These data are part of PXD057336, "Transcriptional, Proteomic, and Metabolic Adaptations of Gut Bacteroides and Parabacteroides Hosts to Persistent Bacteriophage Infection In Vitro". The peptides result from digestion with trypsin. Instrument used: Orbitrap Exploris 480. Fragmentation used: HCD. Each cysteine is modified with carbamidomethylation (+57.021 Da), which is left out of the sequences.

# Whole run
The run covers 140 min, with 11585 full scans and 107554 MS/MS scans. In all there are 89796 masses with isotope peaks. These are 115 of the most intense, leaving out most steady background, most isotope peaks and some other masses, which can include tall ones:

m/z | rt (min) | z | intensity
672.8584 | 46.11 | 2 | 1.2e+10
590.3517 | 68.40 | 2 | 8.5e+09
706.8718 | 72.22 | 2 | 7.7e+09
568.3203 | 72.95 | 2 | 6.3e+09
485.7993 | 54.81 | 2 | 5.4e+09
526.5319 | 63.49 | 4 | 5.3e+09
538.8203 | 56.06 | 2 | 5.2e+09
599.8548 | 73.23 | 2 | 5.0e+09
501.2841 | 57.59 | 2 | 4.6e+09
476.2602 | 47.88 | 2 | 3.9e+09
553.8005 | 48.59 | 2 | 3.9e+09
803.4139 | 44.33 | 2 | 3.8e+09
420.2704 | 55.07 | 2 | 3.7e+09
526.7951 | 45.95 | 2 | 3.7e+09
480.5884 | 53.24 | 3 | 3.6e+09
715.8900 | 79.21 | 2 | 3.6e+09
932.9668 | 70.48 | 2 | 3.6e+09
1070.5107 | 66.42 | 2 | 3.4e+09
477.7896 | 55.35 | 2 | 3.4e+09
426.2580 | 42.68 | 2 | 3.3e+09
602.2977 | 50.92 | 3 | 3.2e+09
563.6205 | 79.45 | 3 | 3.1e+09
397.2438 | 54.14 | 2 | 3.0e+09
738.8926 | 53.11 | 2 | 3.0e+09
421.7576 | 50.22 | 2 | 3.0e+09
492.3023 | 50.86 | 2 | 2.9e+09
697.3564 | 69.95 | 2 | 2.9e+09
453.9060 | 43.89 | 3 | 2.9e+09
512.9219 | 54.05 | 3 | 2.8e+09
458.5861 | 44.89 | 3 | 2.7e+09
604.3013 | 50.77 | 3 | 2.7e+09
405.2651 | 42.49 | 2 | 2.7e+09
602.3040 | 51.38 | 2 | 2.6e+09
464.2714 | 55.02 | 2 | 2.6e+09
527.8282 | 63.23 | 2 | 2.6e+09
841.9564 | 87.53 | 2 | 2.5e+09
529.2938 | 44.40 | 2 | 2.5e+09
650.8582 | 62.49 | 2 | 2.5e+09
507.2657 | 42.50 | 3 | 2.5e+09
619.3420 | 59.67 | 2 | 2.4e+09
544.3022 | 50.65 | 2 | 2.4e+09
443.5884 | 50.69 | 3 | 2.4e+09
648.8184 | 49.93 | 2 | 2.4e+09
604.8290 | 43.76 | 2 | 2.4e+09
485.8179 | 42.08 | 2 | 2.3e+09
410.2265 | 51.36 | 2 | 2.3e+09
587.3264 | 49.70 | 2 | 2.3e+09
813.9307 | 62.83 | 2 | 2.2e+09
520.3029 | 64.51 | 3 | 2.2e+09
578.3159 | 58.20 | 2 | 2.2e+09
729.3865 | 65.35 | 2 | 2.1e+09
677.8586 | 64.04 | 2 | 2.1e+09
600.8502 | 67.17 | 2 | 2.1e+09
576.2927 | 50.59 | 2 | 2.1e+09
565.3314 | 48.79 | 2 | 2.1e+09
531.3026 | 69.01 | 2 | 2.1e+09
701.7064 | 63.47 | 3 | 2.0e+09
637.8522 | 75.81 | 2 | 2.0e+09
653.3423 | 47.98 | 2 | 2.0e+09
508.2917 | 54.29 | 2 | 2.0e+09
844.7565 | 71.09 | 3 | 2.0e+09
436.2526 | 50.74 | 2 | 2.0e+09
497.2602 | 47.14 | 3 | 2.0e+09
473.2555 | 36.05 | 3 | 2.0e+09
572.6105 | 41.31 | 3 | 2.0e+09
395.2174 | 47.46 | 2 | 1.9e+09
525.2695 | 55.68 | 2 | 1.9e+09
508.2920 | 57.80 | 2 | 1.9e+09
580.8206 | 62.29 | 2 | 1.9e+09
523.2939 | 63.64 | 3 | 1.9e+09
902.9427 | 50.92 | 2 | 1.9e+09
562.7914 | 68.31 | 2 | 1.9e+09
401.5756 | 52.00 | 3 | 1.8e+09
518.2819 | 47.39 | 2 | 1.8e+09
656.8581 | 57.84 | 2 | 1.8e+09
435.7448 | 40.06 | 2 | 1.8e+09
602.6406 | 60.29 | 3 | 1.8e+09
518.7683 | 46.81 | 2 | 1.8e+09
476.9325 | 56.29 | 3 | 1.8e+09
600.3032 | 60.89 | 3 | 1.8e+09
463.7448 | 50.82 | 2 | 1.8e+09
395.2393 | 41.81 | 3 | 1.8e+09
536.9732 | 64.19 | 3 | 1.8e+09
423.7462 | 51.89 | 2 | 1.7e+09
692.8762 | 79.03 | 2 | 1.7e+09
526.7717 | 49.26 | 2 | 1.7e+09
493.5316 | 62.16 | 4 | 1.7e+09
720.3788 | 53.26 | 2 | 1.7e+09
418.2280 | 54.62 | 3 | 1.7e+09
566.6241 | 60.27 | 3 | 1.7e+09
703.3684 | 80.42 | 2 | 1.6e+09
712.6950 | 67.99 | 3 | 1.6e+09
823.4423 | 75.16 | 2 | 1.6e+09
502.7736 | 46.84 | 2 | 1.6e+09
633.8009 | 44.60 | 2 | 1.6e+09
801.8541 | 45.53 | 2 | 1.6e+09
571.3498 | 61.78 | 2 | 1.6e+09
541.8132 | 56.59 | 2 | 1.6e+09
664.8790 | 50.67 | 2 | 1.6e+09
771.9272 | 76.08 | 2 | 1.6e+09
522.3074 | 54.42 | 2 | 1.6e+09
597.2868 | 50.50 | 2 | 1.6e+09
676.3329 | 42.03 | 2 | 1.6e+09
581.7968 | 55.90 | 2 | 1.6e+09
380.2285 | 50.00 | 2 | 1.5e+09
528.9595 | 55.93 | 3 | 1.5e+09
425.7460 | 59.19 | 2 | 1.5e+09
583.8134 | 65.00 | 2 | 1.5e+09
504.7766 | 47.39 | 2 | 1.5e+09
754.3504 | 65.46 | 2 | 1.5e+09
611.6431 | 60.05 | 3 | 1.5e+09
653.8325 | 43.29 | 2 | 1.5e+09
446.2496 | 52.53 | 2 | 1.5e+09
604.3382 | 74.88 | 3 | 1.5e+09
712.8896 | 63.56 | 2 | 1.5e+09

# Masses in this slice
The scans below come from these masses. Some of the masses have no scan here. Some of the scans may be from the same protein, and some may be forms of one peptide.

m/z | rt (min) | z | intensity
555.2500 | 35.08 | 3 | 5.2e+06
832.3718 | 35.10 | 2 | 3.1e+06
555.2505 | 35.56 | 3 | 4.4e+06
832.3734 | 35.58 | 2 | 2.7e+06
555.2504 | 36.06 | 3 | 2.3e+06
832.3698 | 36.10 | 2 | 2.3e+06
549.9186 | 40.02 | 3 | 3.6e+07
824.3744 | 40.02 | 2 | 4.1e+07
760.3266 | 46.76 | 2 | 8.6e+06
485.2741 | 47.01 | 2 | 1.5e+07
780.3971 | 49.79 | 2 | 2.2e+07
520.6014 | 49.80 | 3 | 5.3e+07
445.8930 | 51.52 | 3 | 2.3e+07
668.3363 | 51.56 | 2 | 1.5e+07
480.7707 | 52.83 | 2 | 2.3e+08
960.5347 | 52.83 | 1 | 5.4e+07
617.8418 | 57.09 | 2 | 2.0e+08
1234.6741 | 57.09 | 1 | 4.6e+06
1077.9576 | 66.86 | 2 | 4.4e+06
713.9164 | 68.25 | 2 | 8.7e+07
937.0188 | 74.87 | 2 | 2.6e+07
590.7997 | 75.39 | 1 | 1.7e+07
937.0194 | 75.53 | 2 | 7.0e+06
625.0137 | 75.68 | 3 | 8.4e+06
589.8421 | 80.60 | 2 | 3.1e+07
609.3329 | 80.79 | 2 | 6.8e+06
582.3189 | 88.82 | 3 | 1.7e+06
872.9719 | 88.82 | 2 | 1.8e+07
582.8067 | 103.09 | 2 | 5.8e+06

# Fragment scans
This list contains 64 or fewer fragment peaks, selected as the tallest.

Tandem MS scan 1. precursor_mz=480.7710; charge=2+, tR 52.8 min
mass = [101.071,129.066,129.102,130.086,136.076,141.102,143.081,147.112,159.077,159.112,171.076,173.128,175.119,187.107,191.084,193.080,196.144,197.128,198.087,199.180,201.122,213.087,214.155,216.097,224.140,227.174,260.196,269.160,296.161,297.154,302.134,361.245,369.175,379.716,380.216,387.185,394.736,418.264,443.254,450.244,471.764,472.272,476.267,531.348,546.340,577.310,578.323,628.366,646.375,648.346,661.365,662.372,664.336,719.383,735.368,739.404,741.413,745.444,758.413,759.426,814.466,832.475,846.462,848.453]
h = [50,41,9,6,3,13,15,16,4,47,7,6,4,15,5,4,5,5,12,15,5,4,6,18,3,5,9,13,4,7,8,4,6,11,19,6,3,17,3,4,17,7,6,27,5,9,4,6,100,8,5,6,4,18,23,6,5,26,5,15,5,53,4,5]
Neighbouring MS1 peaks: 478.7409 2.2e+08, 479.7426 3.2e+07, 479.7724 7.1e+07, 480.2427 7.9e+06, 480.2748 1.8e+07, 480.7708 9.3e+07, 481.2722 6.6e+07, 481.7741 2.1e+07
Top hit: GASVDLGTIK [confident]
Fragment ions:
y(1) 147.112
y(2) 260.196
y(3) 361.245
y(4) 418.264
y(5) 531.348
y(6) 646.375
y(7) 745.444
y(8) 832.475
b(2) 129.066
b(3) 216.097
y(1)-H2O 129.102
y(1)-NH3 130.086
y(6)-H2O 628.366
y(8)-H2O 814.466
y(9)-H2O++ 443.254
b(3)-H2O 198.087
b(4)-H2O 297.154
a(2) 101.071
precursor-H2O++ 471.764
internal AS 159.077
internal SV-CO 159.112
internal SV 187.107
internal SVD 302.134
internal DLGT 387.185

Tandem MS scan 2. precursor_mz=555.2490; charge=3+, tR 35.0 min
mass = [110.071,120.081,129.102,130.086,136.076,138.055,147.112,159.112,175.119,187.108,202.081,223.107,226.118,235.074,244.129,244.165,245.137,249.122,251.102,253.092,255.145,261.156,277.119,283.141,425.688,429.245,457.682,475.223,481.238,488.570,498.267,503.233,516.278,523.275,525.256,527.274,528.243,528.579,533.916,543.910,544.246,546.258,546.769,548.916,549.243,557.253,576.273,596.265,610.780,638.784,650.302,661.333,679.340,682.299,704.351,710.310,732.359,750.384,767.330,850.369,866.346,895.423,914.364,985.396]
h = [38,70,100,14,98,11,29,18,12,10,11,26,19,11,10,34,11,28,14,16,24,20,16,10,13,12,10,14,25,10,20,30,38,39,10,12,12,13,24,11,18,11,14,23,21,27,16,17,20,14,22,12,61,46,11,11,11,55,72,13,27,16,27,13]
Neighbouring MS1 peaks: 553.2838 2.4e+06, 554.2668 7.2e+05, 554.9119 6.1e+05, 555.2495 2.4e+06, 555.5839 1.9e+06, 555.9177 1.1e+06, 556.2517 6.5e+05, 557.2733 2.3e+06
Top hit: KGGSVSYAM(ox)GNDGYNK [confident]
Fragment ions:
y(1) 147.112
y(2) 261.156
y(4) 481.238
y(5) 596.265
y(6) 710.310
y(7) 767.330
y(8) 914.364
y(8)++ 457.682
y(9) 985.396
b(5) 429.245
b(6) 516.278
b(7) 679.340
b(8) 750.384
y(1)-H2O 129.102
y(1)-NH3 130.086
y(2)-NH3 244.129
y(8)-CH4SO 850.369
y(8)-CH4SO++ 425.688
b(3)-NH3 226.118
b(6)-H2O 498.267
b(7)-H2O 661.333
b(8)-H2O 732.359
precursor-CH4SO+++ 533.916
precursor-H2O+++ 549.243
internal GGS 202.081
Y immonium 136.076

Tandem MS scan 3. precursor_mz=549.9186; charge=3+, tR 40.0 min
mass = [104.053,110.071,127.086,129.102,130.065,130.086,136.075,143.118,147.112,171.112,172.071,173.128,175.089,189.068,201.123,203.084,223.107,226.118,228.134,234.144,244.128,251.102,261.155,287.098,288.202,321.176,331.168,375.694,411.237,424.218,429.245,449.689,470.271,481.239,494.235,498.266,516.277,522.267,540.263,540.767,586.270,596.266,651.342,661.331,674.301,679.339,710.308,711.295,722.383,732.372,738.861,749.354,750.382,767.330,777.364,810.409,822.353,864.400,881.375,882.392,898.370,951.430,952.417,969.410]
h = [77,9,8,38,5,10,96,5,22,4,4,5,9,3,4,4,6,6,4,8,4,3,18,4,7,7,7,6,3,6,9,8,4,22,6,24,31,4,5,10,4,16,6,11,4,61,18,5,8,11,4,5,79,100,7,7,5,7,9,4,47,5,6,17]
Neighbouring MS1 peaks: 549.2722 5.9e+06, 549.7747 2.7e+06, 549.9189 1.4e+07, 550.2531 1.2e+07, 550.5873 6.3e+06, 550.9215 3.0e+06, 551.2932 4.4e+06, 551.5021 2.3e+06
Against scan 2, this peptide measures about 15.99 Da lighter. Recurring here: that scan's b(7), b(8), y(1), y(2), y(4), y(5), y(6) and y(7). Moved by the same mass, divided by the ion's charge: that scan's y(8) to 898.370, y(8)++ to 449.689, y(9) to 969.410.
Top hit: KGGSVSYAMGNDGYNK [confident]
Fragment ions:
y(1) 147.112
y(2) 261.155
y(3) 424.218
y(4) 481.239
y(5) 596.266
y(6) 710.308
y(7) 767.330
y(8) 898.370
y(8)++ 449.689
y(9) 969.410
b(5) 429.245
b(6) 516.277
b(7) 679.339
b(8) 750.382
b(8)++ 375.694
y(1)-H2O 129.102
y(1)-NH3 130.086
y(2)-NH3 244.128
b(3)-NH3 226.118
b(5)-H2O 411.237
b(6)-H2O 498.266
b(7)-H2O 661.331
b(7)-H2O++ 331.168
b(8)-H2O 732.372
a(7) 651.342
a(8) 722.383
internal GN 172.071
internal AM-CO 175.089
internal MG 189.068
internal AM 203.084
internal SY-CO 223.107
internal SY 251.102
internal GND 287.098
M immonium 104.053
Y immonium 136.075
Probably mixed in: RSYSPWSSK, 2+, precursor 549.27. Ions: y(2) 234.144, y(3) 321.176, b(4) 494.235, b(6) 777.364, b(7) 864.400, b(8) 951.430

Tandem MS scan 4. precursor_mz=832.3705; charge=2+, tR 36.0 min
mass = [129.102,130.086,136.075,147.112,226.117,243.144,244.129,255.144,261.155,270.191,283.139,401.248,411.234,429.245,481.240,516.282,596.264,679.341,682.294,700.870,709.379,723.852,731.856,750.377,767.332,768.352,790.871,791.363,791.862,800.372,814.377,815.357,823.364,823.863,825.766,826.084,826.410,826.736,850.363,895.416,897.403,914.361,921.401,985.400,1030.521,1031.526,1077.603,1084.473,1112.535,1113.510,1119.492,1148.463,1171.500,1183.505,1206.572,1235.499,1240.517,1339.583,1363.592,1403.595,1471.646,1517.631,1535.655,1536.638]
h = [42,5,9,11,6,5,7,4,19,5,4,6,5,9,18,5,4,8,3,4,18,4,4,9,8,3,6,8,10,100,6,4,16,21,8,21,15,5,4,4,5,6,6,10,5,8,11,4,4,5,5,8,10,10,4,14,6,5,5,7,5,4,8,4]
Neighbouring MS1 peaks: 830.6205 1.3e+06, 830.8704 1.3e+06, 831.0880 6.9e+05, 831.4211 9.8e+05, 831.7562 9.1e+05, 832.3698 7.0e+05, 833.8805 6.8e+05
The same neutral mass as scan 2, at another charge. Recurring here: scan 2's b(8), y(1), y(2), y(4), y(5), y(7), y(8) and y(9).
Top hit: KGGSVSYAM(ox)GNDGYNK [confident]
Fragment ions:
y(1) 147.112
y(2) 261.155
y(4) 481.240
y(5) 596.264
y(7) 767.332
y(8) 914.361
y(9) 985.400
y(10) 1148.463
y(11) 1235.499
y(15) 1535.655
b(3) 243.144
b(5) 429.245
b(6) 516.282
b(7) 679.341
b(8) 750.377
b(9) 897.403
b(12) 1183.505
b(13) 1240.517
b(14) 1403.595
b(15) 1517.631
y(1)-H2O 129.102
y(1)-NH3 130.086
y(2)-NH3 244.129
y(8)-CH4SO 850.363
y(9)-CH4SO 921.401
y(10)-CH4SO 1084.473
y(11)-CH4SO 1171.500
y(15)-CH4SO 1471.646
b(3)-NH3 226.117
b(5)-H2O 411.234
b(14)-CH4SO 1339.583
a(5) 401.248
precursor-CH4SO++ 800.372
precursor-H2O++ 823.364
precursor-NH3++ 823.863
Y immonium 136.075

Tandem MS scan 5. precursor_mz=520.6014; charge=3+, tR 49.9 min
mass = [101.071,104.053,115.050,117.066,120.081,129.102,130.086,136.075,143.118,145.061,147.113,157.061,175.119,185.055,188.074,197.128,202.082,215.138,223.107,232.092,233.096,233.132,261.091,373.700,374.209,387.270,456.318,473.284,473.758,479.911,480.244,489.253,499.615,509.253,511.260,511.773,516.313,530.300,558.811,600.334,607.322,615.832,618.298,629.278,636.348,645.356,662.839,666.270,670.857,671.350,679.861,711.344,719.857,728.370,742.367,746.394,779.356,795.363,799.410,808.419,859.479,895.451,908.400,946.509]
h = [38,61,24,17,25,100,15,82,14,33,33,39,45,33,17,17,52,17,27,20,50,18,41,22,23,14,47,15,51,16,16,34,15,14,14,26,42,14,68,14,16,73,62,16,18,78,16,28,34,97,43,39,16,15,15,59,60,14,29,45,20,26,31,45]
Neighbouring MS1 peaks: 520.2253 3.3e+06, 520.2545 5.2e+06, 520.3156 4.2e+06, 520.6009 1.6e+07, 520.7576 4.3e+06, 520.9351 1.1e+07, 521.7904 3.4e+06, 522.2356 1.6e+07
Top hit: SNQNGLSIKEWQR [confident]
Fragment ions:
y(1) 175.119
y(3) 489.253
y(4) 618.298
y(5) 746.394
y(5)++ 373.700
y(6) 859.479
y(7) 946.509
y(7)++ 473.758
y(8)++ 530.300
y(9)++ 558.811
y(10)++ 615.832
y(11)++ 679.861
b(2) 202.082
y(10)-NH3++ 607.322
y(11)-H2O++ 670.857
y(11)-NH3++ 671.350
b(2)-NH3 185.055
Q immonium 101.071
Probably mixed in: SGSYEEVLR, 2+, precursor 520.26. Ions: b(2) 145.061, b(3) 232.092, y(3) 387.270, y(4) 516.313, y(5) 645.356, y(6) 808.419, y(7) 895.451

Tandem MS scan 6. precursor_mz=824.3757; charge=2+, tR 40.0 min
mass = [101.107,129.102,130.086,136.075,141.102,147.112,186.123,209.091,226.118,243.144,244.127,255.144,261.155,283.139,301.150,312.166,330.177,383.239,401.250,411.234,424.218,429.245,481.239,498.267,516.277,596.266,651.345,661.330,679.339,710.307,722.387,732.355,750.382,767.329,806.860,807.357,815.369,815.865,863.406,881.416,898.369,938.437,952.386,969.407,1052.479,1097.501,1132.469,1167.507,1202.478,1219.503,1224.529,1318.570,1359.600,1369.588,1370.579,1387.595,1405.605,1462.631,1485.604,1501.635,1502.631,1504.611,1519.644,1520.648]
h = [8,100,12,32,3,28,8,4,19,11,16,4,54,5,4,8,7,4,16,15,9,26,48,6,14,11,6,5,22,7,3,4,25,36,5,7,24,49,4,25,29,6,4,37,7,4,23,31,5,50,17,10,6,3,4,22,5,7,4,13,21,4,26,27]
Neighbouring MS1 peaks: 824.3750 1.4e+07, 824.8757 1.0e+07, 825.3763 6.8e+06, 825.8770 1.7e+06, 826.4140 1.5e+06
Same neutral mass as scan 3, in a different charge state and at about the same time. Shared peaks include that scan's y(2), y(3), y(4), y(5), y(6), y(7), y(8) and y(9).
Top hit: KGGSVSYAMGNDGYNK [confident]
Fragment ions:
y(1) 147.112
y(2) 261.155
y(3) 424.218
y(4) 481.239
y(5) 596.266
y(6) 710.307
y(7) 767.329
y(8) 898.369
y(9) 969.407
y(10) 1132.469
y(11) 1219.503
y(12) 1318.570
y(13) 1405.605
y(14) 1462.631
y(15) 1519.644
b(2) 186.123
b(3) 243.144
b(4) 330.177
b(5) 429.245
b(6) 516.277
b(7) 679.339
b(8) 750.382
b(9) 881.416
b(10) 938.437
b(11) 1052.479
b(12) 1167.507
b(13) 1224.529
b(14) 1387.595
b(15) 1501.635
y(1)-H2O 129.102
y(1)-NH3 130.086
y(2)-NH3 244.127
y(9)-NH3 952.386
y(11)-NH3 1202.478
y(15)-NH3 1502.631
b(3)-NH3 226.118
b(4)-H2O 312.166
b(5)-H2O 411.234
b(6)-H2O 498.267
b(7)-H2O 661.330
b(9)-H2O 863.406
b(14)-H2O 1369.588
a(1) 101.107
a(5) 401.250
a(7) 651.345
a(14) 1359.600
precursor-H2O++ 815.369
precursor-NH3++ 815.865
internal GGSV 301.150
Y immonium 136.075
b(14)-H2O iso1 1370.579
y(15) iso1 1520.648

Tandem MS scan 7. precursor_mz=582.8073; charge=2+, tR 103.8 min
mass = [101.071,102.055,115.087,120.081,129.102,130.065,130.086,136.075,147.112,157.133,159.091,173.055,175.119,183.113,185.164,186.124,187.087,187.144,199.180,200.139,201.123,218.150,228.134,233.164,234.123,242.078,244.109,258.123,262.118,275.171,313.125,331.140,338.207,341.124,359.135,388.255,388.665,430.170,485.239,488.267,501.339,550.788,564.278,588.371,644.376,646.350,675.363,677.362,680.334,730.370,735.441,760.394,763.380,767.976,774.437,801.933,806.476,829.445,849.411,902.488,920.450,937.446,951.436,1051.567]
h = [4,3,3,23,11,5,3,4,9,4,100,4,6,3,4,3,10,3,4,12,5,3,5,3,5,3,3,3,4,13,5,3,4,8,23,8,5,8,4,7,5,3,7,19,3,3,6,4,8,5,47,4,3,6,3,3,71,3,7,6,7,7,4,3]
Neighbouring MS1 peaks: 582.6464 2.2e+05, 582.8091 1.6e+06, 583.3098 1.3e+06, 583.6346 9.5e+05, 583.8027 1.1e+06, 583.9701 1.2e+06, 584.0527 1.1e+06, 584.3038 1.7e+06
Top hit: DGWAFSLLGAK [confident]
Fragment ions:
y(1) 147.112
y(2) 218.150
y(3) 275.171
y(4) 388.255
y(5) 501.339
y(6) 588.371
y(7) 735.441
y(8) 806.476
b(2) 173.055
b(3) 359.135
b(4) 430.170
y(1)-H2O 129.102
y(1)-NH3 130.086
y(2)-H2O 200.139
y(2)-NH3 201.123
y(9)-NH3++ 488.267
b(3)-H2O 341.124
a(3) 331.140
internal GW 244.109
internal WA 258.123
F immonium 120.081
W immonium 159.091

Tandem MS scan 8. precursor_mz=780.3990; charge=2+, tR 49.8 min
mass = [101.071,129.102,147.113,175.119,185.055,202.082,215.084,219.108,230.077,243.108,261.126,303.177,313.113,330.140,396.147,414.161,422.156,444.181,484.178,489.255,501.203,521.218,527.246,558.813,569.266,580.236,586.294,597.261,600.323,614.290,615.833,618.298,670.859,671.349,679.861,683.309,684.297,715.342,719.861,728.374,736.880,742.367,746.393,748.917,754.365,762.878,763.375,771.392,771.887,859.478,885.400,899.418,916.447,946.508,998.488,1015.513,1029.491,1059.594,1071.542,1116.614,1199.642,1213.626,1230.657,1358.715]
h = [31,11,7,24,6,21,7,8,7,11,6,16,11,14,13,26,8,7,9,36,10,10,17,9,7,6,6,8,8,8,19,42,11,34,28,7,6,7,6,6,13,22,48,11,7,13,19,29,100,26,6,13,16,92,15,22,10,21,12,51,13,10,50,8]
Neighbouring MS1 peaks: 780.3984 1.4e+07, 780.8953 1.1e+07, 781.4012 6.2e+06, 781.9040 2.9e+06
The same neutral mass as scan 5, in a different charge state and at about the same time. Recurring here: that scan's y(3), y(4), y(5), y(6), y(7), y(9)++, y(10)++ and y(11)++.
Top hit: SNQNGLSIKEWQR [confident]
Fragment ions:
y(1) 175.119
y(2) 303.177
y(3) 489.255
y(4) 618.298
y(5) 746.393
y(6) 859.478
y(7) 946.508
y(8) 1059.594
y(9) 1116.614
y(9)++ 558.813
y(10) 1230.657
y(10)++ 615.833
y(11) 1358.715
y(11)++ 679.861
y(12)++ 736.880
b(2) 202.082
b(3) 330.140
b(4) 444.181
b(5) 501.203
b(6) 614.290
b(10) 1071.542
y(10)-NH3 1213.626
y(11)-H2O++ 670.859
y(11)-NH3++ 671.349
b(2)-NH3 185.055
b(3)-NH3 313.113
b(5)-NH3 484.178
b(6)-NH3 597.261
b(7)-H2O 683.309
b(7)-NH3 684.297
a(6) 586.294
precursor-H2O++ 771.392
precursor-NH3++ 771.887
internal NQ 243.108
Q immonium 101.071

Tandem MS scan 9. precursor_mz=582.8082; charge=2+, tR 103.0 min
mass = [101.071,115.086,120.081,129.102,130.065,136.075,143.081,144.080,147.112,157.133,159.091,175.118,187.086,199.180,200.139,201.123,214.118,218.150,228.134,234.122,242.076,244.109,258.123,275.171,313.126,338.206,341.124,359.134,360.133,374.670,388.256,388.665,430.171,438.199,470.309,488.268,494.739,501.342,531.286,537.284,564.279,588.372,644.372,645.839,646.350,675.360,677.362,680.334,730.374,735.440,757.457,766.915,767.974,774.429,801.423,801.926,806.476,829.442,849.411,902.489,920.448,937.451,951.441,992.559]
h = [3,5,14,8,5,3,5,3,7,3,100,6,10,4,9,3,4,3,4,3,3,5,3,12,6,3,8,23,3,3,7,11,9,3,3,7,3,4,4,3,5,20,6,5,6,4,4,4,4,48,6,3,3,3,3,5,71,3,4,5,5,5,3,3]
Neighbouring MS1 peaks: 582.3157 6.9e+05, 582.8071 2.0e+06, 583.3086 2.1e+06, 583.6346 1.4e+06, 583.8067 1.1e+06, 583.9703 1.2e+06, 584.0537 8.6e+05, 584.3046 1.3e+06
Same precursor as scan 7. The peaks in common include that scan's y(1), y(2), y(3), y(4), y(5), y(6), y(7) and y(8).
Top hit: DGWAFSLLGAK [confident]
Fragment ions:
y(1) 147.112
y(2) 218.150
y(3) 275.171
y(4) 388.256
y(5) 501.342
y(6) 588.372
y(7) 735.440
y(8) 806.476
y(9) 992.559
b(3) 359.134
b(4) 430.171
y(1)-H2O 129.102
y(2)-H2O 200.139
y(2)-NH3 201.123
y(9)-NH3++ 488.268
b(3)-H2O 341.124
internal GW 244.109
internal WA 258.123
F immonium 120.081
W immonium 159.091
Probably mixed in: IKVEEMVAGDIGCTVK, 3+, precursor 583.63. Ions: y(5) 564.279, y(6) 677.362, y(8) 849.411, y(9) 920.448

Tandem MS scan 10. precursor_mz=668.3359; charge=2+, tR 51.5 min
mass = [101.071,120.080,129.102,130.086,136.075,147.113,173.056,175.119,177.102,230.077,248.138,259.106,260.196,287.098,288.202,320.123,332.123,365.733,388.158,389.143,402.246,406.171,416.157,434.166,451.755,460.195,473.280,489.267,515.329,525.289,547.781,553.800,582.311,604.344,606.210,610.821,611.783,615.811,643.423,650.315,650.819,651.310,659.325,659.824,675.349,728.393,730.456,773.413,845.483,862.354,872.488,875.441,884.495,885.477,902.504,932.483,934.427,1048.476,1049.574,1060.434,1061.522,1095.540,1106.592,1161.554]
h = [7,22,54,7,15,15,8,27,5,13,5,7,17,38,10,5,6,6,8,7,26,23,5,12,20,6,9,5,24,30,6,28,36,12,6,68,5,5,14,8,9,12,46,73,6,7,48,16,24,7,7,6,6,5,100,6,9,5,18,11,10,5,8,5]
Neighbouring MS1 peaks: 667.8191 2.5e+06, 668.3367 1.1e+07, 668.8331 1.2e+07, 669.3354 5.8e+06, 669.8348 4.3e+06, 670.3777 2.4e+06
Top hit: DGGGFGDSKINIR [confident]
Fragment ions:
y(1) 175.119
y(2) 288.202
y(3) 402.246
y(4) 515.329
y(5) 643.423
y(6) 730.456
y(6)++ 365.733
y(7) 845.483
y(8) 902.504
y(8)++ 451.755
y(9) 1049.574
y(9)++ 525.289
y(10) 1106.592
y(10)++ 553.800
y(11)++ 582.311
y(12)++ 610.821
b(2) 173.056
b(3) 230.077
b(4) 287.098
b(5) 434.166
b(7) 606.210
b(10) 934.427
b(11) 1048.476
b(12) 1161.554
y(8)-H2O 884.495
y(8)-NH3 885.477
b(5)-H2O 416.157
a(4) 259.106
a(5) 406.171
precursor-H2O++ 659.325
precursor-NH3++ 659.824
internal FGD 320.123
F immonium 120.080

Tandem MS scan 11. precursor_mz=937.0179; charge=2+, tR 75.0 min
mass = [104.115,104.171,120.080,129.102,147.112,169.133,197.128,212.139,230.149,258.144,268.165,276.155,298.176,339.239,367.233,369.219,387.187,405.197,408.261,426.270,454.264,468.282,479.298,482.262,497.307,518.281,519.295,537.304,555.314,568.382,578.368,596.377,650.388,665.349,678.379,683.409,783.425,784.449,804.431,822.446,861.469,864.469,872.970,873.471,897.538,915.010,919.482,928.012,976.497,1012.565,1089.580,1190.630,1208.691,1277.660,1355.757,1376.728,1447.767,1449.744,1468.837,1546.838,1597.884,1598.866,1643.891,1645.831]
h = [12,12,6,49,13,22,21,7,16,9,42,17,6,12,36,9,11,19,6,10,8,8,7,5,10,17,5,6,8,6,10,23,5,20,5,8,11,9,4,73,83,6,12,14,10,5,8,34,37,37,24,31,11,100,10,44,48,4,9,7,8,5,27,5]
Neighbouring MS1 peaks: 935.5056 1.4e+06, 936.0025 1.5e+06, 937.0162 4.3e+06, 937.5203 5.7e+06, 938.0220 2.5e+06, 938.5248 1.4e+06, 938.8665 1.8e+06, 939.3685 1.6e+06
Top hit: KTPVAVSTIDPVFIEEK [confident]
Fragment ions:
y(1) 147.112
y(2) 276.155
y(3) 405.197
y(4) 518.281
y(5) 665.349
y(7) 861.469
y(8) 976.497
y(9) 1089.580
y(10) 1190.630
y(11) 1277.660
y(12) 1376.728
y(13) 1447.767
y(14) 1546.838
y(15) 1643.891
y(15)++ 822.446
y(16)++ 872.970
b(2) 230.149
b(4) 426.270
b(5) 497.307
b(6) 596.377
b(7) 683.409
b(8) 784.449
b(9) 897.538
b(10) 1012.565
b(11)++ 555.314
b(12) 1208.691
b(13) 1355.757
b(13)++ 678.379
b(14) 1468.837
b(15) 1597.884
y(1)-H2O 129.102
y(2)-H2O 258.144
y(3)-H2O 387.187
b(2)-H2O 212.139
b(4)-H2O 408.261
b(5)-H2O 479.298
b(6)-H2O 578.368
a(6) 568.382
precursor-H2O++ 928.012
internal PV-CO 169.133
internal PV 197.128
internal PVA 268.165
internal TPV 298.176
internal PVAV 367.233
internal PVAVS 454.264
F immonium 120.080
y(16)++ iso1 873.471

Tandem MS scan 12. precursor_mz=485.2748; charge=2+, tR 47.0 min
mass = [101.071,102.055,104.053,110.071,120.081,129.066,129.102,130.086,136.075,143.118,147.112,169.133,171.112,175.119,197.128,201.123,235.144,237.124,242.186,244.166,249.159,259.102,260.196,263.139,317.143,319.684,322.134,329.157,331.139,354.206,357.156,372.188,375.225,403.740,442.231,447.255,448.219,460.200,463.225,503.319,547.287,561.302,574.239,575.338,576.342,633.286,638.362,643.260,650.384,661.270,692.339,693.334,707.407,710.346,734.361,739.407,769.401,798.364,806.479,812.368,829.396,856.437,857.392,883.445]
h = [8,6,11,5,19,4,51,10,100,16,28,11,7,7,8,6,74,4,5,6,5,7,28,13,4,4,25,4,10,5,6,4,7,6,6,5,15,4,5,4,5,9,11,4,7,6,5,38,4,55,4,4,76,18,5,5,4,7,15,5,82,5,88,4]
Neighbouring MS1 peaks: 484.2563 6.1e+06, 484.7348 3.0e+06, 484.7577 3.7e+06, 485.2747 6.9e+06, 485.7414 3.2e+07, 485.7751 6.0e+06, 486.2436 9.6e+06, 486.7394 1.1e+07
Top hit: YVGFKDLK [confident]
Fragment ions:
y(1) 147.112
y(2) 260.196
y(3) 375.225
y(4) 503.319
y(5) 650.384
y(6) 707.407
y(6)++ 354.206
y(7) 806.479
y(7)++ 403.740
b(2) 263.139
b(6) 710.346
y(1)-H2O 129.102
y(1)-NH3 130.086
y(2)-H2O 242.186
b(6)-H2O 692.339
b(6)-NH3 693.334
a(2) 235.144
internal GFKD 448.219
F immonium 120.081
Y immonium 136.075

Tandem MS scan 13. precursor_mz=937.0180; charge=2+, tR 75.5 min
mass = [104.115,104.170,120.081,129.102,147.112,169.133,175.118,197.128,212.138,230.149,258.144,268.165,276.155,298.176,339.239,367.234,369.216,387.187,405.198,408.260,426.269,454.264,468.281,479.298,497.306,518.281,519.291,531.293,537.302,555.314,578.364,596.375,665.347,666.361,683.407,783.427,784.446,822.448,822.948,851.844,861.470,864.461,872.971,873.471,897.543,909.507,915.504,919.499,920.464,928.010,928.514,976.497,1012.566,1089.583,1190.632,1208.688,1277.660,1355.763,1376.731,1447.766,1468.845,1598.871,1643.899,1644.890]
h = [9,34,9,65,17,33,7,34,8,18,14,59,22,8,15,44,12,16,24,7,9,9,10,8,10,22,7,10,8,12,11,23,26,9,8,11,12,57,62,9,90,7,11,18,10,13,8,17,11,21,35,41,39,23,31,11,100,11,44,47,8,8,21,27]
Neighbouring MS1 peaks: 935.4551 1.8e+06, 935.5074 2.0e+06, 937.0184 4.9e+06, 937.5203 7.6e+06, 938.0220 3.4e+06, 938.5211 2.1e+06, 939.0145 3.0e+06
Same precursor as scan 11 and at about the same time. Shared peaks include that scan's y(9), y(10), y(11), y(12), y(13), y(15), y(15)++ and y(16)++.
Top hit: KTPVAVSTIDPVFIEEK [confident]
Fragment ions:
y(1) 147.112
y(2) 276.155
y(3) 405.198
y(4) 518.281
y(5) 665.347
y(7) 861.470
y(8) 976.497
y(9) 1089.583
y(10) 1190.632
y(11) 1277.660
y(12) 1376.731
y(13) 1447.766
y(15) 1643.899
y(15)++ 822.448
y(16)++ 872.971
b(2) 230.149
b(4) 426.269
b(5) 497.306
b(6) 596.375
b(7) 683.407
b(9) 897.543
b(10) 1012.566
b(11)++ 555.314
b(12) 1208.688
b(13) 1355.763
b(14) 1468.845
y(1)-H2O 129.102
y(2)-H2O 258.144
y(3)-H2O 387.187
y(16)-NH3++ 864.461
b(2)-H2O 212.138
b(4)-H2O 408.260
b(5)-H2O 479.298
b(6)-H2O 578.364
precursor-H2O++ 928.010
precursor-NH3++ 928.514
internal PV-CO 169.133
internal PV 197.128
internal PVA 268.165
internal TPV 298.176
internal PVAV 367.234
internal PVAVS 454.264
F immonium 120.081
y(15)++ iso1 822.948
y(16)++ iso1 873.471
y(15) iso1 1644.890

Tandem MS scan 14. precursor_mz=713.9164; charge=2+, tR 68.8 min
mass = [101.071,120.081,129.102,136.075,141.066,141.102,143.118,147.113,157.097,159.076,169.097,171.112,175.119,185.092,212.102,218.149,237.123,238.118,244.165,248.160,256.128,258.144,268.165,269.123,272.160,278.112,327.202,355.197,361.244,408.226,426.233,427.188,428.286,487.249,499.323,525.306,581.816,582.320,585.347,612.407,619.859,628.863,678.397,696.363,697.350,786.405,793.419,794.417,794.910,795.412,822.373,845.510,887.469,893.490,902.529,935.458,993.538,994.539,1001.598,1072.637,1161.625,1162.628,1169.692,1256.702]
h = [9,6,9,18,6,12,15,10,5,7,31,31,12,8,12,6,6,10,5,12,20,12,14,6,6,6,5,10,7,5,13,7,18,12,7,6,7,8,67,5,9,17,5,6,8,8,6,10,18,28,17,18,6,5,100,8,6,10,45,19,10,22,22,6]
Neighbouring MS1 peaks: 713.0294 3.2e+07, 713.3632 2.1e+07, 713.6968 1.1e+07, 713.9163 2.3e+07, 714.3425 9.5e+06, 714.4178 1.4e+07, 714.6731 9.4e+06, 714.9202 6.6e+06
Top hit: VASPAVGGSINIITK [confident]
Fragment ions:
y(1) 147.113
y(2) 248.160
y(3) 361.244
y(8) 845.510
y(9) 902.529
y(10) 1001.598
y(11) 1072.637
y(12) 1169.692
y(12)++ 585.347
y(13)++ 628.863
b(2) 171.112
b(3) 258.144
b(4) 355.197
b(5) 426.233
b(6) 525.306
b(7) 582.320
y(1)-H2O 129.102
y(13)-H2O++ 619.859
b(5)-H2O 408.226
a(2) 143.118
a(4) 327.202
internal AS-H2O 141.066
internal PA-CO 141.102
internal VG 157.097
internal AS 159.076
internal PA 169.097
internal SP 185.092
internal ASP-H2O 238.118
internal ASP 256.128
internal PAV 268.165
Probably mixed in: IGTYNPNTNPATVDLKFDR, 3+, precursor 712.69. Ions: y(1) 175.119, b(3) 272.160, y(5) 678.397, y(6) 793.419, y(8) 993.538, y(10) 1161.625

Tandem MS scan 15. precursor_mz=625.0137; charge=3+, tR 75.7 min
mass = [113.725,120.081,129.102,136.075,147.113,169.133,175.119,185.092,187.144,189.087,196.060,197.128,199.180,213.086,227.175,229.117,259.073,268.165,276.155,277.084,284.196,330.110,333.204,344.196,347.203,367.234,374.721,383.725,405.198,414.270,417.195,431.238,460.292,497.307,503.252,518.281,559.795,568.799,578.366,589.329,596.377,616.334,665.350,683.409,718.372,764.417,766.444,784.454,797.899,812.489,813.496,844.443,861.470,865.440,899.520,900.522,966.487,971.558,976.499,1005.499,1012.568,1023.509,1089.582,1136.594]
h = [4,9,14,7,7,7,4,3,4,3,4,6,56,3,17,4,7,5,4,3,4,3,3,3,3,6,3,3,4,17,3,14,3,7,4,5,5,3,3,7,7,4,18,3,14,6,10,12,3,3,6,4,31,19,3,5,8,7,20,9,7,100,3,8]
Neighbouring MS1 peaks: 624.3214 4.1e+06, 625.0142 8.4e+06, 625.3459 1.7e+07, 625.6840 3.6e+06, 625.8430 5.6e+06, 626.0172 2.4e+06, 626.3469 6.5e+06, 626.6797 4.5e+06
Same neutral mass as scan 11, at another charge. The peaks in common include that scan's y(1), y(2), y(3), y(4), y(5), y(7), y(8) and y(9).
Top hit: KTPVAVSTIDPVFIEEK [confident]
Fragment ions:
y(1) 147.113
y(2) 276.155
y(3) 405.198
y(4) 518.281
y(5) 665.350
y(6) 764.417
y(7) 861.470
y(7)++ 431.238
y(8) 976.499
y(9) 1089.582
b(5) 497.307
b(6) 596.377
b(7) 683.409
b(8) 784.454
b(10) 1012.568
y(1)-H2O 129.102
y(7)-NH3 844.443
b(6)-H2O 578.366
b(7)-H2O++ 333.204
b(8)-H2O 766.444
b(8)-H2O++ 383.725
internal PVA 268.165
internal PVF 344.196
internal PVAV 367.234
internal STID 417.195
F immonium 120.081
Probably mixed in: IIGTFEEITAR, 2+, precursor 625.35. Ions: y(1) 175.119, b(2) 227.175, b(3) 284.196, y(3) 347.203, y(5) 589.329, y(6) 718.372, y(7) 865.440, y(8) 966.487, y(9) 1023.509, y(10) 1136.594

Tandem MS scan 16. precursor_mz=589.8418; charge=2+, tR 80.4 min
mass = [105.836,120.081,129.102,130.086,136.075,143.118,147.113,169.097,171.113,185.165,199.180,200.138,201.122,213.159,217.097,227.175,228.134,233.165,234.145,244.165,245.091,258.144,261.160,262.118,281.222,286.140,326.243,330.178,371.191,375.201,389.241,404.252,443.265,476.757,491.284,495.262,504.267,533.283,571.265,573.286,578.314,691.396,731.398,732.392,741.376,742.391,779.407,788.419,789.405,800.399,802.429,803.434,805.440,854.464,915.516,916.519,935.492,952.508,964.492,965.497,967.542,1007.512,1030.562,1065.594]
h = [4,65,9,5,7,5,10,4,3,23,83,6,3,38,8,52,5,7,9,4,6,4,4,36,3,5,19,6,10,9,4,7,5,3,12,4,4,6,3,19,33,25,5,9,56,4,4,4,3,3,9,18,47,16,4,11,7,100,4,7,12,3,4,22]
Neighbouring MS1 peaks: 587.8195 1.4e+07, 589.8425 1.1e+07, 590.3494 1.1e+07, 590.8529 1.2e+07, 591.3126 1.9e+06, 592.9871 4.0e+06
Top hit: ILFNLSSGLSK [confident]
Fragment ions:
y(1) 147.113
y(2) 234.145
y(4) 404.252
y(5) 491.284
y(6) 578.314
y(7) 691.396
y(8) 805.440
y(9) 952.508
y(9)++ 476.757
y(10) 1065.594
b(2) 227.175
y(1)-H2O 129.102
y(1)-NH3 130.086
y(8)-NH3 788.419
a(2) 199.180
internal GL-CO 143.118
internal GL 171.113
internal NL-CO 200.138
internal LS 201.122
internal NL 228.134
internal LF-CO 233.165
internal SGL 258.144
internal LF 261.160
internal FN 262.118
internal LFN 375.201
F immonium 120.081
Probably mixed in: VLILPAPAEEK, 2+, precursor 590.35. Ions: b(2) 213.159, b(3) 326.243, y(5) 573.286, y(7) 741.376, y(8) 854.464, y(9) 967.542

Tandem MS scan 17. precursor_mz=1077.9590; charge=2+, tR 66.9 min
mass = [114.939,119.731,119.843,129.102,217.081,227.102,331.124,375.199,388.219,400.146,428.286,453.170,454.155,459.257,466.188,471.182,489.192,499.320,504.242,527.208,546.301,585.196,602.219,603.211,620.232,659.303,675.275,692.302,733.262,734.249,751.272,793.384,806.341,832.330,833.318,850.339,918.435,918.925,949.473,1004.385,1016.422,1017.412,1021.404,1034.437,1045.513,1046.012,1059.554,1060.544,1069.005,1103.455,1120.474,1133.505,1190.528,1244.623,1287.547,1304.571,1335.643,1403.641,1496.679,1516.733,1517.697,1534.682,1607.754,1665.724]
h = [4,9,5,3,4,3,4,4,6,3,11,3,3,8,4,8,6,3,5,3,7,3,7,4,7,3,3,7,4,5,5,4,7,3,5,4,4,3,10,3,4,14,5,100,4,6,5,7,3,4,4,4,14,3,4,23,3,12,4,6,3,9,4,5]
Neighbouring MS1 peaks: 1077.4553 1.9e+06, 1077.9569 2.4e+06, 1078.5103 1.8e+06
Top hit: SENSAMMVNGVPMNGMENNK with an M+1 precursor [confident]
Fragment ions:
y(3) 375.199
y(4) 504.242
y(6) 692.302
y(7) 806.341
y(9) 1034.437
y(10) 1133.505
y(11) 1190.528
y(12) 1304.571
y(13) 1403.641
y(14) 1534.682
y(15) 1665.724
b(2) 217.081
b(3) 331.124
b(5) 489.192
b(6) 620.232
b(7) 751.272
b(8) 850.339
b(10) 1021.404
b(11) 1120.474
y(1)-H2O 129.102
y(6)-NH3 675.275
y(9)-H2O 1016.422
y(9)-NH3 1017.412
y(12)-NH3 1287.547
b(4)-H2O 400.146
b(5)-H2O 471.182
b(6)-H2O 602.219
b(6)-NH3 603.211
b(7)-H2O 733.262
b(7)-NH3 734.249
b(8)-H2O 832.330
b(8)-NH3 833.318
b(10)-NH3 1004.385
b(11)-NH3 1103.455

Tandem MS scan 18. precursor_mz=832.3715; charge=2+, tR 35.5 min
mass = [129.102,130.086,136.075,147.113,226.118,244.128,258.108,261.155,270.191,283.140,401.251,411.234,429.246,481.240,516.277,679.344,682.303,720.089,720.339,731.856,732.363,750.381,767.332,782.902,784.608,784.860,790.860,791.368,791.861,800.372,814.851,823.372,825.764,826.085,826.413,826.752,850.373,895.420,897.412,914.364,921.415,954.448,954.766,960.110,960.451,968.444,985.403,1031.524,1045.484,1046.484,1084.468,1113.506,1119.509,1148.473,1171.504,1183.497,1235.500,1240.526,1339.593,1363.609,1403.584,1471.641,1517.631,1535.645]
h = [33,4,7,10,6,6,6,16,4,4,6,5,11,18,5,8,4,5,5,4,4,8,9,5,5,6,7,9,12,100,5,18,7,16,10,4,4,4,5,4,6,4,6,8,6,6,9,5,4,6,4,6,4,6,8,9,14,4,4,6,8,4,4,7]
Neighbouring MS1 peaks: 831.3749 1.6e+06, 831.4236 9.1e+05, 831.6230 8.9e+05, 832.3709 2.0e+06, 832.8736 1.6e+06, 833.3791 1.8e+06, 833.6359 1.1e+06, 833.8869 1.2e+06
Same precursor as scan 4. Shared peaks include scan 4's y(2), y(4), y(7), y(8), y(9), y(10), y(11) and y(15).
Top hit: KGGSVSYAM(ox)GNDGYNK [confident]
Fragment ions:
y(1) 147.113
y(2) 261.155
y(4) 481.240
y(7) 767.332
y(8) 914.364
y(9) 985.403
y(10) 1148.473
y(11) 1235.500
y(15) 1535.645
b(5) 429.246
b(6) 516.277
b(7) 679.344
b(8) 750.381
b(9) 897.412
b(12) 1183.497
b(13) 1240.526
b(14) 1403.584
b(15) 1517.631
y(1)-H2O 129.102
y(1)-NH3 130.086
y(2)-NH3 244.128
y(8)-CH4SO 850.373
y(10)-CH4SO 1084.468
y(11)-CH4SO 1171.504
y(15)-CH4SO 1471.641
b(3)-NH3 226.118
b(5)-H2O 411.234
b(8)-H2O 732.363
b(12)-CH4SO 1119.509
b(14)-CH4SO 1339.593
a(5) 401.251
precursor-CH4SO++ 800.372
precursor-H2O++ 823.372
Y immonium 136.075

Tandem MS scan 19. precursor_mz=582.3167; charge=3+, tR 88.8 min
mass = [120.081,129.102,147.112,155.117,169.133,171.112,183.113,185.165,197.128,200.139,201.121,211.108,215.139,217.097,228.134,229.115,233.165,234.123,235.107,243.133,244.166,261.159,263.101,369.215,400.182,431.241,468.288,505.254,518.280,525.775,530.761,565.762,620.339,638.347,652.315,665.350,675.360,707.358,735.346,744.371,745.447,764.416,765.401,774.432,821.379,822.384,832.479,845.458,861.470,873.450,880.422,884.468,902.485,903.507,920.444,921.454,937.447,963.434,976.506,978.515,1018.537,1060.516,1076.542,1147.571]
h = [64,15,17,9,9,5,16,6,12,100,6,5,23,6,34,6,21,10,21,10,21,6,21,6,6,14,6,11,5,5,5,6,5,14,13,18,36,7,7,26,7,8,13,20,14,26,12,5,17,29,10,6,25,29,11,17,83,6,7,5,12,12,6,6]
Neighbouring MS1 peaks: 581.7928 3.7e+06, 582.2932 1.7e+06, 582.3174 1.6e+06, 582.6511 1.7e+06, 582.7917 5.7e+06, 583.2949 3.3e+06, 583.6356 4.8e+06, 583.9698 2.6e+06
Against scan 15, the neutral mass is about 128.09 Da lighter. The peaks in common include that scan's y(1), y(4), y(5), y(6), y(7), y(7)++ and y(8). Shifted by that mass: that scan's b(5) to 369.215 (b(4) here), b(6) to 468.288 (b(5) here), b(10) to 884.468 (b(9) here).
Top hit: TPVAVSTIDPVFIEEK [confident]
Fragment ions:
y(1) 147.112
y(4) 518.280
y(5) 665.350
y(6) 764.416
y(7) 861.470
y(7)++ 431.241
y(8) 976.506
b(4) 369.215
b(5) 468.288
b(9) 884.468
y(1)-H2O 129.102
y(14)-NH3++ 765.401
b(7)-H2O 638.347
a(2) 171.112
F immonium 120.081
Probably mixed in: NLGDIMNLM(ox)K, 2+, precursor 582.79. Ions: b(2) 228.134, b(4) 400.182, y(5) 652.315, y(7) 880.422, y(8) 937.447

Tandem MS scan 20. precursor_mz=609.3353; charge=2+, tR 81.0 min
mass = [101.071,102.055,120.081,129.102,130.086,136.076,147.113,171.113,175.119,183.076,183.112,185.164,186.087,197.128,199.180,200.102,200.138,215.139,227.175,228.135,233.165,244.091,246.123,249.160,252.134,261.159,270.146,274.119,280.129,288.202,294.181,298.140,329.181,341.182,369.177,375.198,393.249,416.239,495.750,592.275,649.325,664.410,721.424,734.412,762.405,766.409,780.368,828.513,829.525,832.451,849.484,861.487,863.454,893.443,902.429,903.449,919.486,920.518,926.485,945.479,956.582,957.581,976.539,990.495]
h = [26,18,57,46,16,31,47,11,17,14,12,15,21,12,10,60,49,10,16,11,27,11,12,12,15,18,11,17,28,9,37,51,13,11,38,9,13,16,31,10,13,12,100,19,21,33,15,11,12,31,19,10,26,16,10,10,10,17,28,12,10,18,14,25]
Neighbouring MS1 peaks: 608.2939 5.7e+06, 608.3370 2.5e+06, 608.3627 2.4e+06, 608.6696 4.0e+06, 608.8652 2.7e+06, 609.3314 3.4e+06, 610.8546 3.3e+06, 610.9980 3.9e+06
Top hit: (pyro)-QSVAQGGTLVFK [fairly confident]
Fragment ions:
y(1) 147.113
y(2) 294.181
y(3) 393.249
y(7) 721.424
y(8) 849.484
y(9) 920.518
b(3) 298.140
b(4) 369.177
y(1)-H2O 129.102
y(1)-NH3 130.086
y(8)-NH3 832.451
y(8)-H2O++ 416.239
b(3)-H2O 280.129
a(3) 270.146
a(4) 341.182
internal GGTL 329.181
Q immonium 101.071
F immonium 120.081

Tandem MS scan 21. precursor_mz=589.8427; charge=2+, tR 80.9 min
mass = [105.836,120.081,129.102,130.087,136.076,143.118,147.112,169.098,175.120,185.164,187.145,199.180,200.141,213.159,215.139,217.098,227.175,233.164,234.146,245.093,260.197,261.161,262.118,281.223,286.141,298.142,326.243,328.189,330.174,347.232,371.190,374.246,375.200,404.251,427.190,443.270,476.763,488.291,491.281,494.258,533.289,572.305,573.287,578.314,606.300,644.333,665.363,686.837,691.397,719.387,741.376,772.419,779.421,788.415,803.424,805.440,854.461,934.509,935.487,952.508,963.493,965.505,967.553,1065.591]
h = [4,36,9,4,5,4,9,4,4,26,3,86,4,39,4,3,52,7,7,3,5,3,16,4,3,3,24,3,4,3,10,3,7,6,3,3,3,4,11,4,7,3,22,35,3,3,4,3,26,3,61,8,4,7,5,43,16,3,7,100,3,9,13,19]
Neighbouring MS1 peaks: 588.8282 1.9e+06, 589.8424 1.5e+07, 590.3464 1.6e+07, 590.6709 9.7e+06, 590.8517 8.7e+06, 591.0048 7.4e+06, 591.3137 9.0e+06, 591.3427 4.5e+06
Same precursor as scan 16 and at about the same time. The peaks in common include scan 16's y(4), y(5), y(6), y(7), y(8), y(9), y(9)++ and y(10).
Top hit: ILFNLSSGLSK [confident]
Fragment ions:
y(1) 147.112
y(2) 234.146
y(3) 347.232
y(4) 404.251
y(5) 491.281
y(6) 578.314
y(7) 691.397
y(8) 805.440
y(9) 952.508
y(9)++ 476.763
y(10) 1065.591
b(2) 227.175
b(3) 374.246
b(4) 488.291
y(1)-H2O 129.102
y(1)-NH3 130.087
y(8)-NH3 788.415
y(9)-NH3 935.487
a(2) 199.180
internal LF-CO 233.164
internal LF 261.161
internal FN 262.118
internal LFN 375.200
F immonium 120.081
Probably mixed in: VLILPAPAEEK, 2+, precursor 590.35. Ions: b(2) 213.159, b(3) 326.243, y(5) 573.287, y(7) 741.376, y(8) 854.461

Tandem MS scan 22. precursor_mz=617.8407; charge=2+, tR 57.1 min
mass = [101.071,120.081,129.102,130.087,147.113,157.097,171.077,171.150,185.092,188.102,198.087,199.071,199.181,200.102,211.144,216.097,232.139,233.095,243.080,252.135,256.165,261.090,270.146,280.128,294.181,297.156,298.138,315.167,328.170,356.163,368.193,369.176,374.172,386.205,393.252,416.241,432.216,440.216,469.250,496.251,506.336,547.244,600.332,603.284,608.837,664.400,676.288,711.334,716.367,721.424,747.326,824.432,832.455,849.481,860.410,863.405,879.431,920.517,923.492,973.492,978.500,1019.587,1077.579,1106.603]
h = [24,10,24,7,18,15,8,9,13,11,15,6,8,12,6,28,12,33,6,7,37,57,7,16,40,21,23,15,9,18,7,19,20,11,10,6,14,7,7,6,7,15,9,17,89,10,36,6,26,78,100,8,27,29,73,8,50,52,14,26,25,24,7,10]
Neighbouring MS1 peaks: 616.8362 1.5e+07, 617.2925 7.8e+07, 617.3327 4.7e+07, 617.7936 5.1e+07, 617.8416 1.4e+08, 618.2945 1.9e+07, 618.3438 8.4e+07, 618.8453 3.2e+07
Relative to scan 20, the neutral mass is about 17.01 Da heavier. Recurring here: scan 20's y(1), y(2), y(3), y(7), y(8) and y(9).
Top hit: QSVAQGGTLVFK [confident]
Fragment ions:
y(1) 147.113
y(2) 294.181
y(3) 393.252
y(4) 506.336
y(6) 664.400
y(7) 721.424
y(8) 849.481
y(9) 920.517
y(10) 1019.587
b(2) 216.097
b(3) 315.167
b(4) 386.205
y(1)-H2O 129.102
y(1)-NH3 130.087
y(8)-NH3 832.455
y(8)-H2O++ 416.241
b(2)-H2O 198.087
b(2)-NH3 199.071
b(3)-H2O 297.156
b(3)-NH3 298.138
b(4)-H2O 368.193
b(4)-NH3 369.176
b(5)-H2O 496.251
b(8)-H2O 711.334
b(9)-H2O 824.432
b(10)-H2O 923.492
a(1) 101.071
a(2) 188.102
precursor-H2O++ 608.837
internal AQ 200.102
F immonium 120.081
Probably mixed in: EMILAEDAEGR, 2+, precursor 617.29. Ions: y(2) 232.139, b(2) 261.090, b(3) 374.172, y(4) 432.216, y(5) 547.244, y(6) 676.288, y(7) 747.326, y(8) 860.410, y(9) 973.492

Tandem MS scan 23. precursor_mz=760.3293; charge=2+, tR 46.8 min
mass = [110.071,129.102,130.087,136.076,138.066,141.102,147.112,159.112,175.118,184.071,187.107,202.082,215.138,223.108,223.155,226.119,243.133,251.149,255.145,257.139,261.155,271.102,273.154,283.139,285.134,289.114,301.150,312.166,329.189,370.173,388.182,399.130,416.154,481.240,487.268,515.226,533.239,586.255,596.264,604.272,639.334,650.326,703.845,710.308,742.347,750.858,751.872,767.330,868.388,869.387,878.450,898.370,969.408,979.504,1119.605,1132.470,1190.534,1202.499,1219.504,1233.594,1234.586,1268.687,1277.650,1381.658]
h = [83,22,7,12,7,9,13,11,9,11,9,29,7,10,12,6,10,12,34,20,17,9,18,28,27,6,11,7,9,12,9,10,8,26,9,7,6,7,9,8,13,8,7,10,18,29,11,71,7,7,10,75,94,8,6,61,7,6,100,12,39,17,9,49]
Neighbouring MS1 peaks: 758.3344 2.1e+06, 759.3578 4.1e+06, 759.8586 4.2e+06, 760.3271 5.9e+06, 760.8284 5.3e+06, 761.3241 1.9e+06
Against scan 3, this peptide measures about 128.09 Da lighter. Recurring here: scan 3's y(1), y(2), y(4), y(5), y(6), y(7), y(8) and y(9). Shifted by that mass: scan 3's b(5) to 301.150 (b(4) here), b(6) to 388.182 (b(5) here).
Top hit: GGSVSYAMGNDGYNK [confident]
Fragment ions:
y(1) 147.112
y(2) 261.155
y(4) 481.240
y(5) 596.264
y(6) 710.308
y(7) 767.330
y(8) 898.370
y(9) 969.408
y(10) 1132.470
y(11) 1219.504
b(3) 202.082
b(4) 301.150
b(5) 388.182
y(1)-H2O 129.102
y(1)-NH3 130.087
b(3)-H2O 184.071
b(4)-H2O 283.139
b(5)-H2O 370.173
b(6)-H2O 533.239
b(7)-H2O 604.272
a(4) 273.154
internal SV-CO 159.112
internal SV 187.107
Y immonium 136.076

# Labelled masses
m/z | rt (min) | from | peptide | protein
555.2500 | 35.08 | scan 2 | KGGSVSYAM(ox)GNDGYNK | TonB-dependent receptor (A0A3E4KRE7)
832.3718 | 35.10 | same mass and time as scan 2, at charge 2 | KGGSVSYAM(ox)GNDGYNK | TonB-dependent receptor (A0A3E4KRE7)
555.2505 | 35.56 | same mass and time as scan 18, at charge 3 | KGGSVSYAM(ox)GNDGYNK | TonB-dependent receptor (A0A3E4KRE7)
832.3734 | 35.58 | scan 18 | KGGSVSYAM(ox)GNDGYNK | TonB-dependent receptor (A0A3E4KRE7)
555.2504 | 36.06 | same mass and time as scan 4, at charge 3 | KGGSVSYAM(ox)GNDGYNK | TonB-dependent receptor (A0A3E4KRE7)
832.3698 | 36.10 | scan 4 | KGGSVSYAM(ox)GNDGYNK | TonB-dependent receptor (A0A3E4KRE7)
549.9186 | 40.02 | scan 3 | KGGSVSYAMGNDGYNK | TonB-dependent receptor (A0A3E4KRE7)
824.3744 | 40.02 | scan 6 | KGGSVSYAMGNDGYNK | TonB-dependent receptor (A0A3E4KRE7)
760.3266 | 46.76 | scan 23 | GGSVSYAMGNDGYNK | TonB-dependent receptor (A0A3E4KRE7)
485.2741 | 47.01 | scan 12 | YVGFKDLK | TonB-dependent receptor (A0A3E4KRE7)
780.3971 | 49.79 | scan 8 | SNQNGLSIKEWQR | TonB-dependent receptor (A0A3E4KRE7)
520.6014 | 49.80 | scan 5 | SNQNGLSIKEWQR | TonB-dependent receptor (A0A3E4KRE7)
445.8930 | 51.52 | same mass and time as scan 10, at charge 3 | DGGGFGDSKINIR | TonB-dependent receptor (A0A3E4KRE7)
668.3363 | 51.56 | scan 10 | DGGGFGDSKINIR | TonB-dependent receptor (A0A3E4KRE7)
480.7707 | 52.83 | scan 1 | GASVDLGTIK | TonB-dependent receptor (A0A3E4KRE7)
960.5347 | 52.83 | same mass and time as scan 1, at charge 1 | GASVDLGTIK | TonB-dependent receptor (A0A3E4KRE7)
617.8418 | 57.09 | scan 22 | QSVAQGGTLVFK | TonB-dependent receptor (A0A3E4KRE7)
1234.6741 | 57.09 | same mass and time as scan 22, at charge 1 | QSVAQGGTLVFK | TonB-dependent receptor (A0A3E4KRE7)
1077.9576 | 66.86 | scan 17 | SENSAMMVNGVPMNGMENNK with an M+1 precursor | TonB-dependent receptor (A0A3E4KRE7)
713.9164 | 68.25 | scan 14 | VASPAVGGSINIITK | TonB-dependent receptor (A0A3E4KRE7)
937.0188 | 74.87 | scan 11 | KTPVAVSTIDPVFIEEK | TonB-dependent receptor (A0A3E4KRE7)
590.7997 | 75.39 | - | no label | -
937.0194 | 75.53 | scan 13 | KTPVAVSTIDPVFIEEK | TonB-dependent receptor (A0A3E4KRE7)
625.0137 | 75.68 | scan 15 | KTPVAVSTIDPVFIEEK | TonB-dependent receptor (A0A3E4KRE7)
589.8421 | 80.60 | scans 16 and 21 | ILFNLSSGLSK | TonB-dependent receptor (A0A3E4KRE7)
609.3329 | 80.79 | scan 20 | (pyro)-QSVAQGGTLVFK | TonB-dependent receptor (A0A3E4KRE7)
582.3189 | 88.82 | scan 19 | TPVAVSTIDPVFIEEK | TonB-dependent receptor (A0A3E4KRE7)
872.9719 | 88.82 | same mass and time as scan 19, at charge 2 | TPVAVSTIDPVFIEEK | TonB-dependent receptor (A0A3E4KRE7)
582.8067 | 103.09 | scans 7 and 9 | DGWAFSLLGAK | TonB-dependent receptor (A0A3E4KRE7)

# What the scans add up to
- Scans 1, 2, 3, 4, 5, 6, 7, 8, 9, 10, 11, 12, 13, 14, 15, 16, 17, 18, 19, 20, 21, 22 and 23: 13 peptides of TonB-dependent receptor (DWX27_23840, A0A3E4KRE7, Bacteroides intestinalis). These scans cover residues 64-83, 90-99, 121-137, 158-170, 174-193, 220-234, 240-277 and 323-335 of its 899 residues.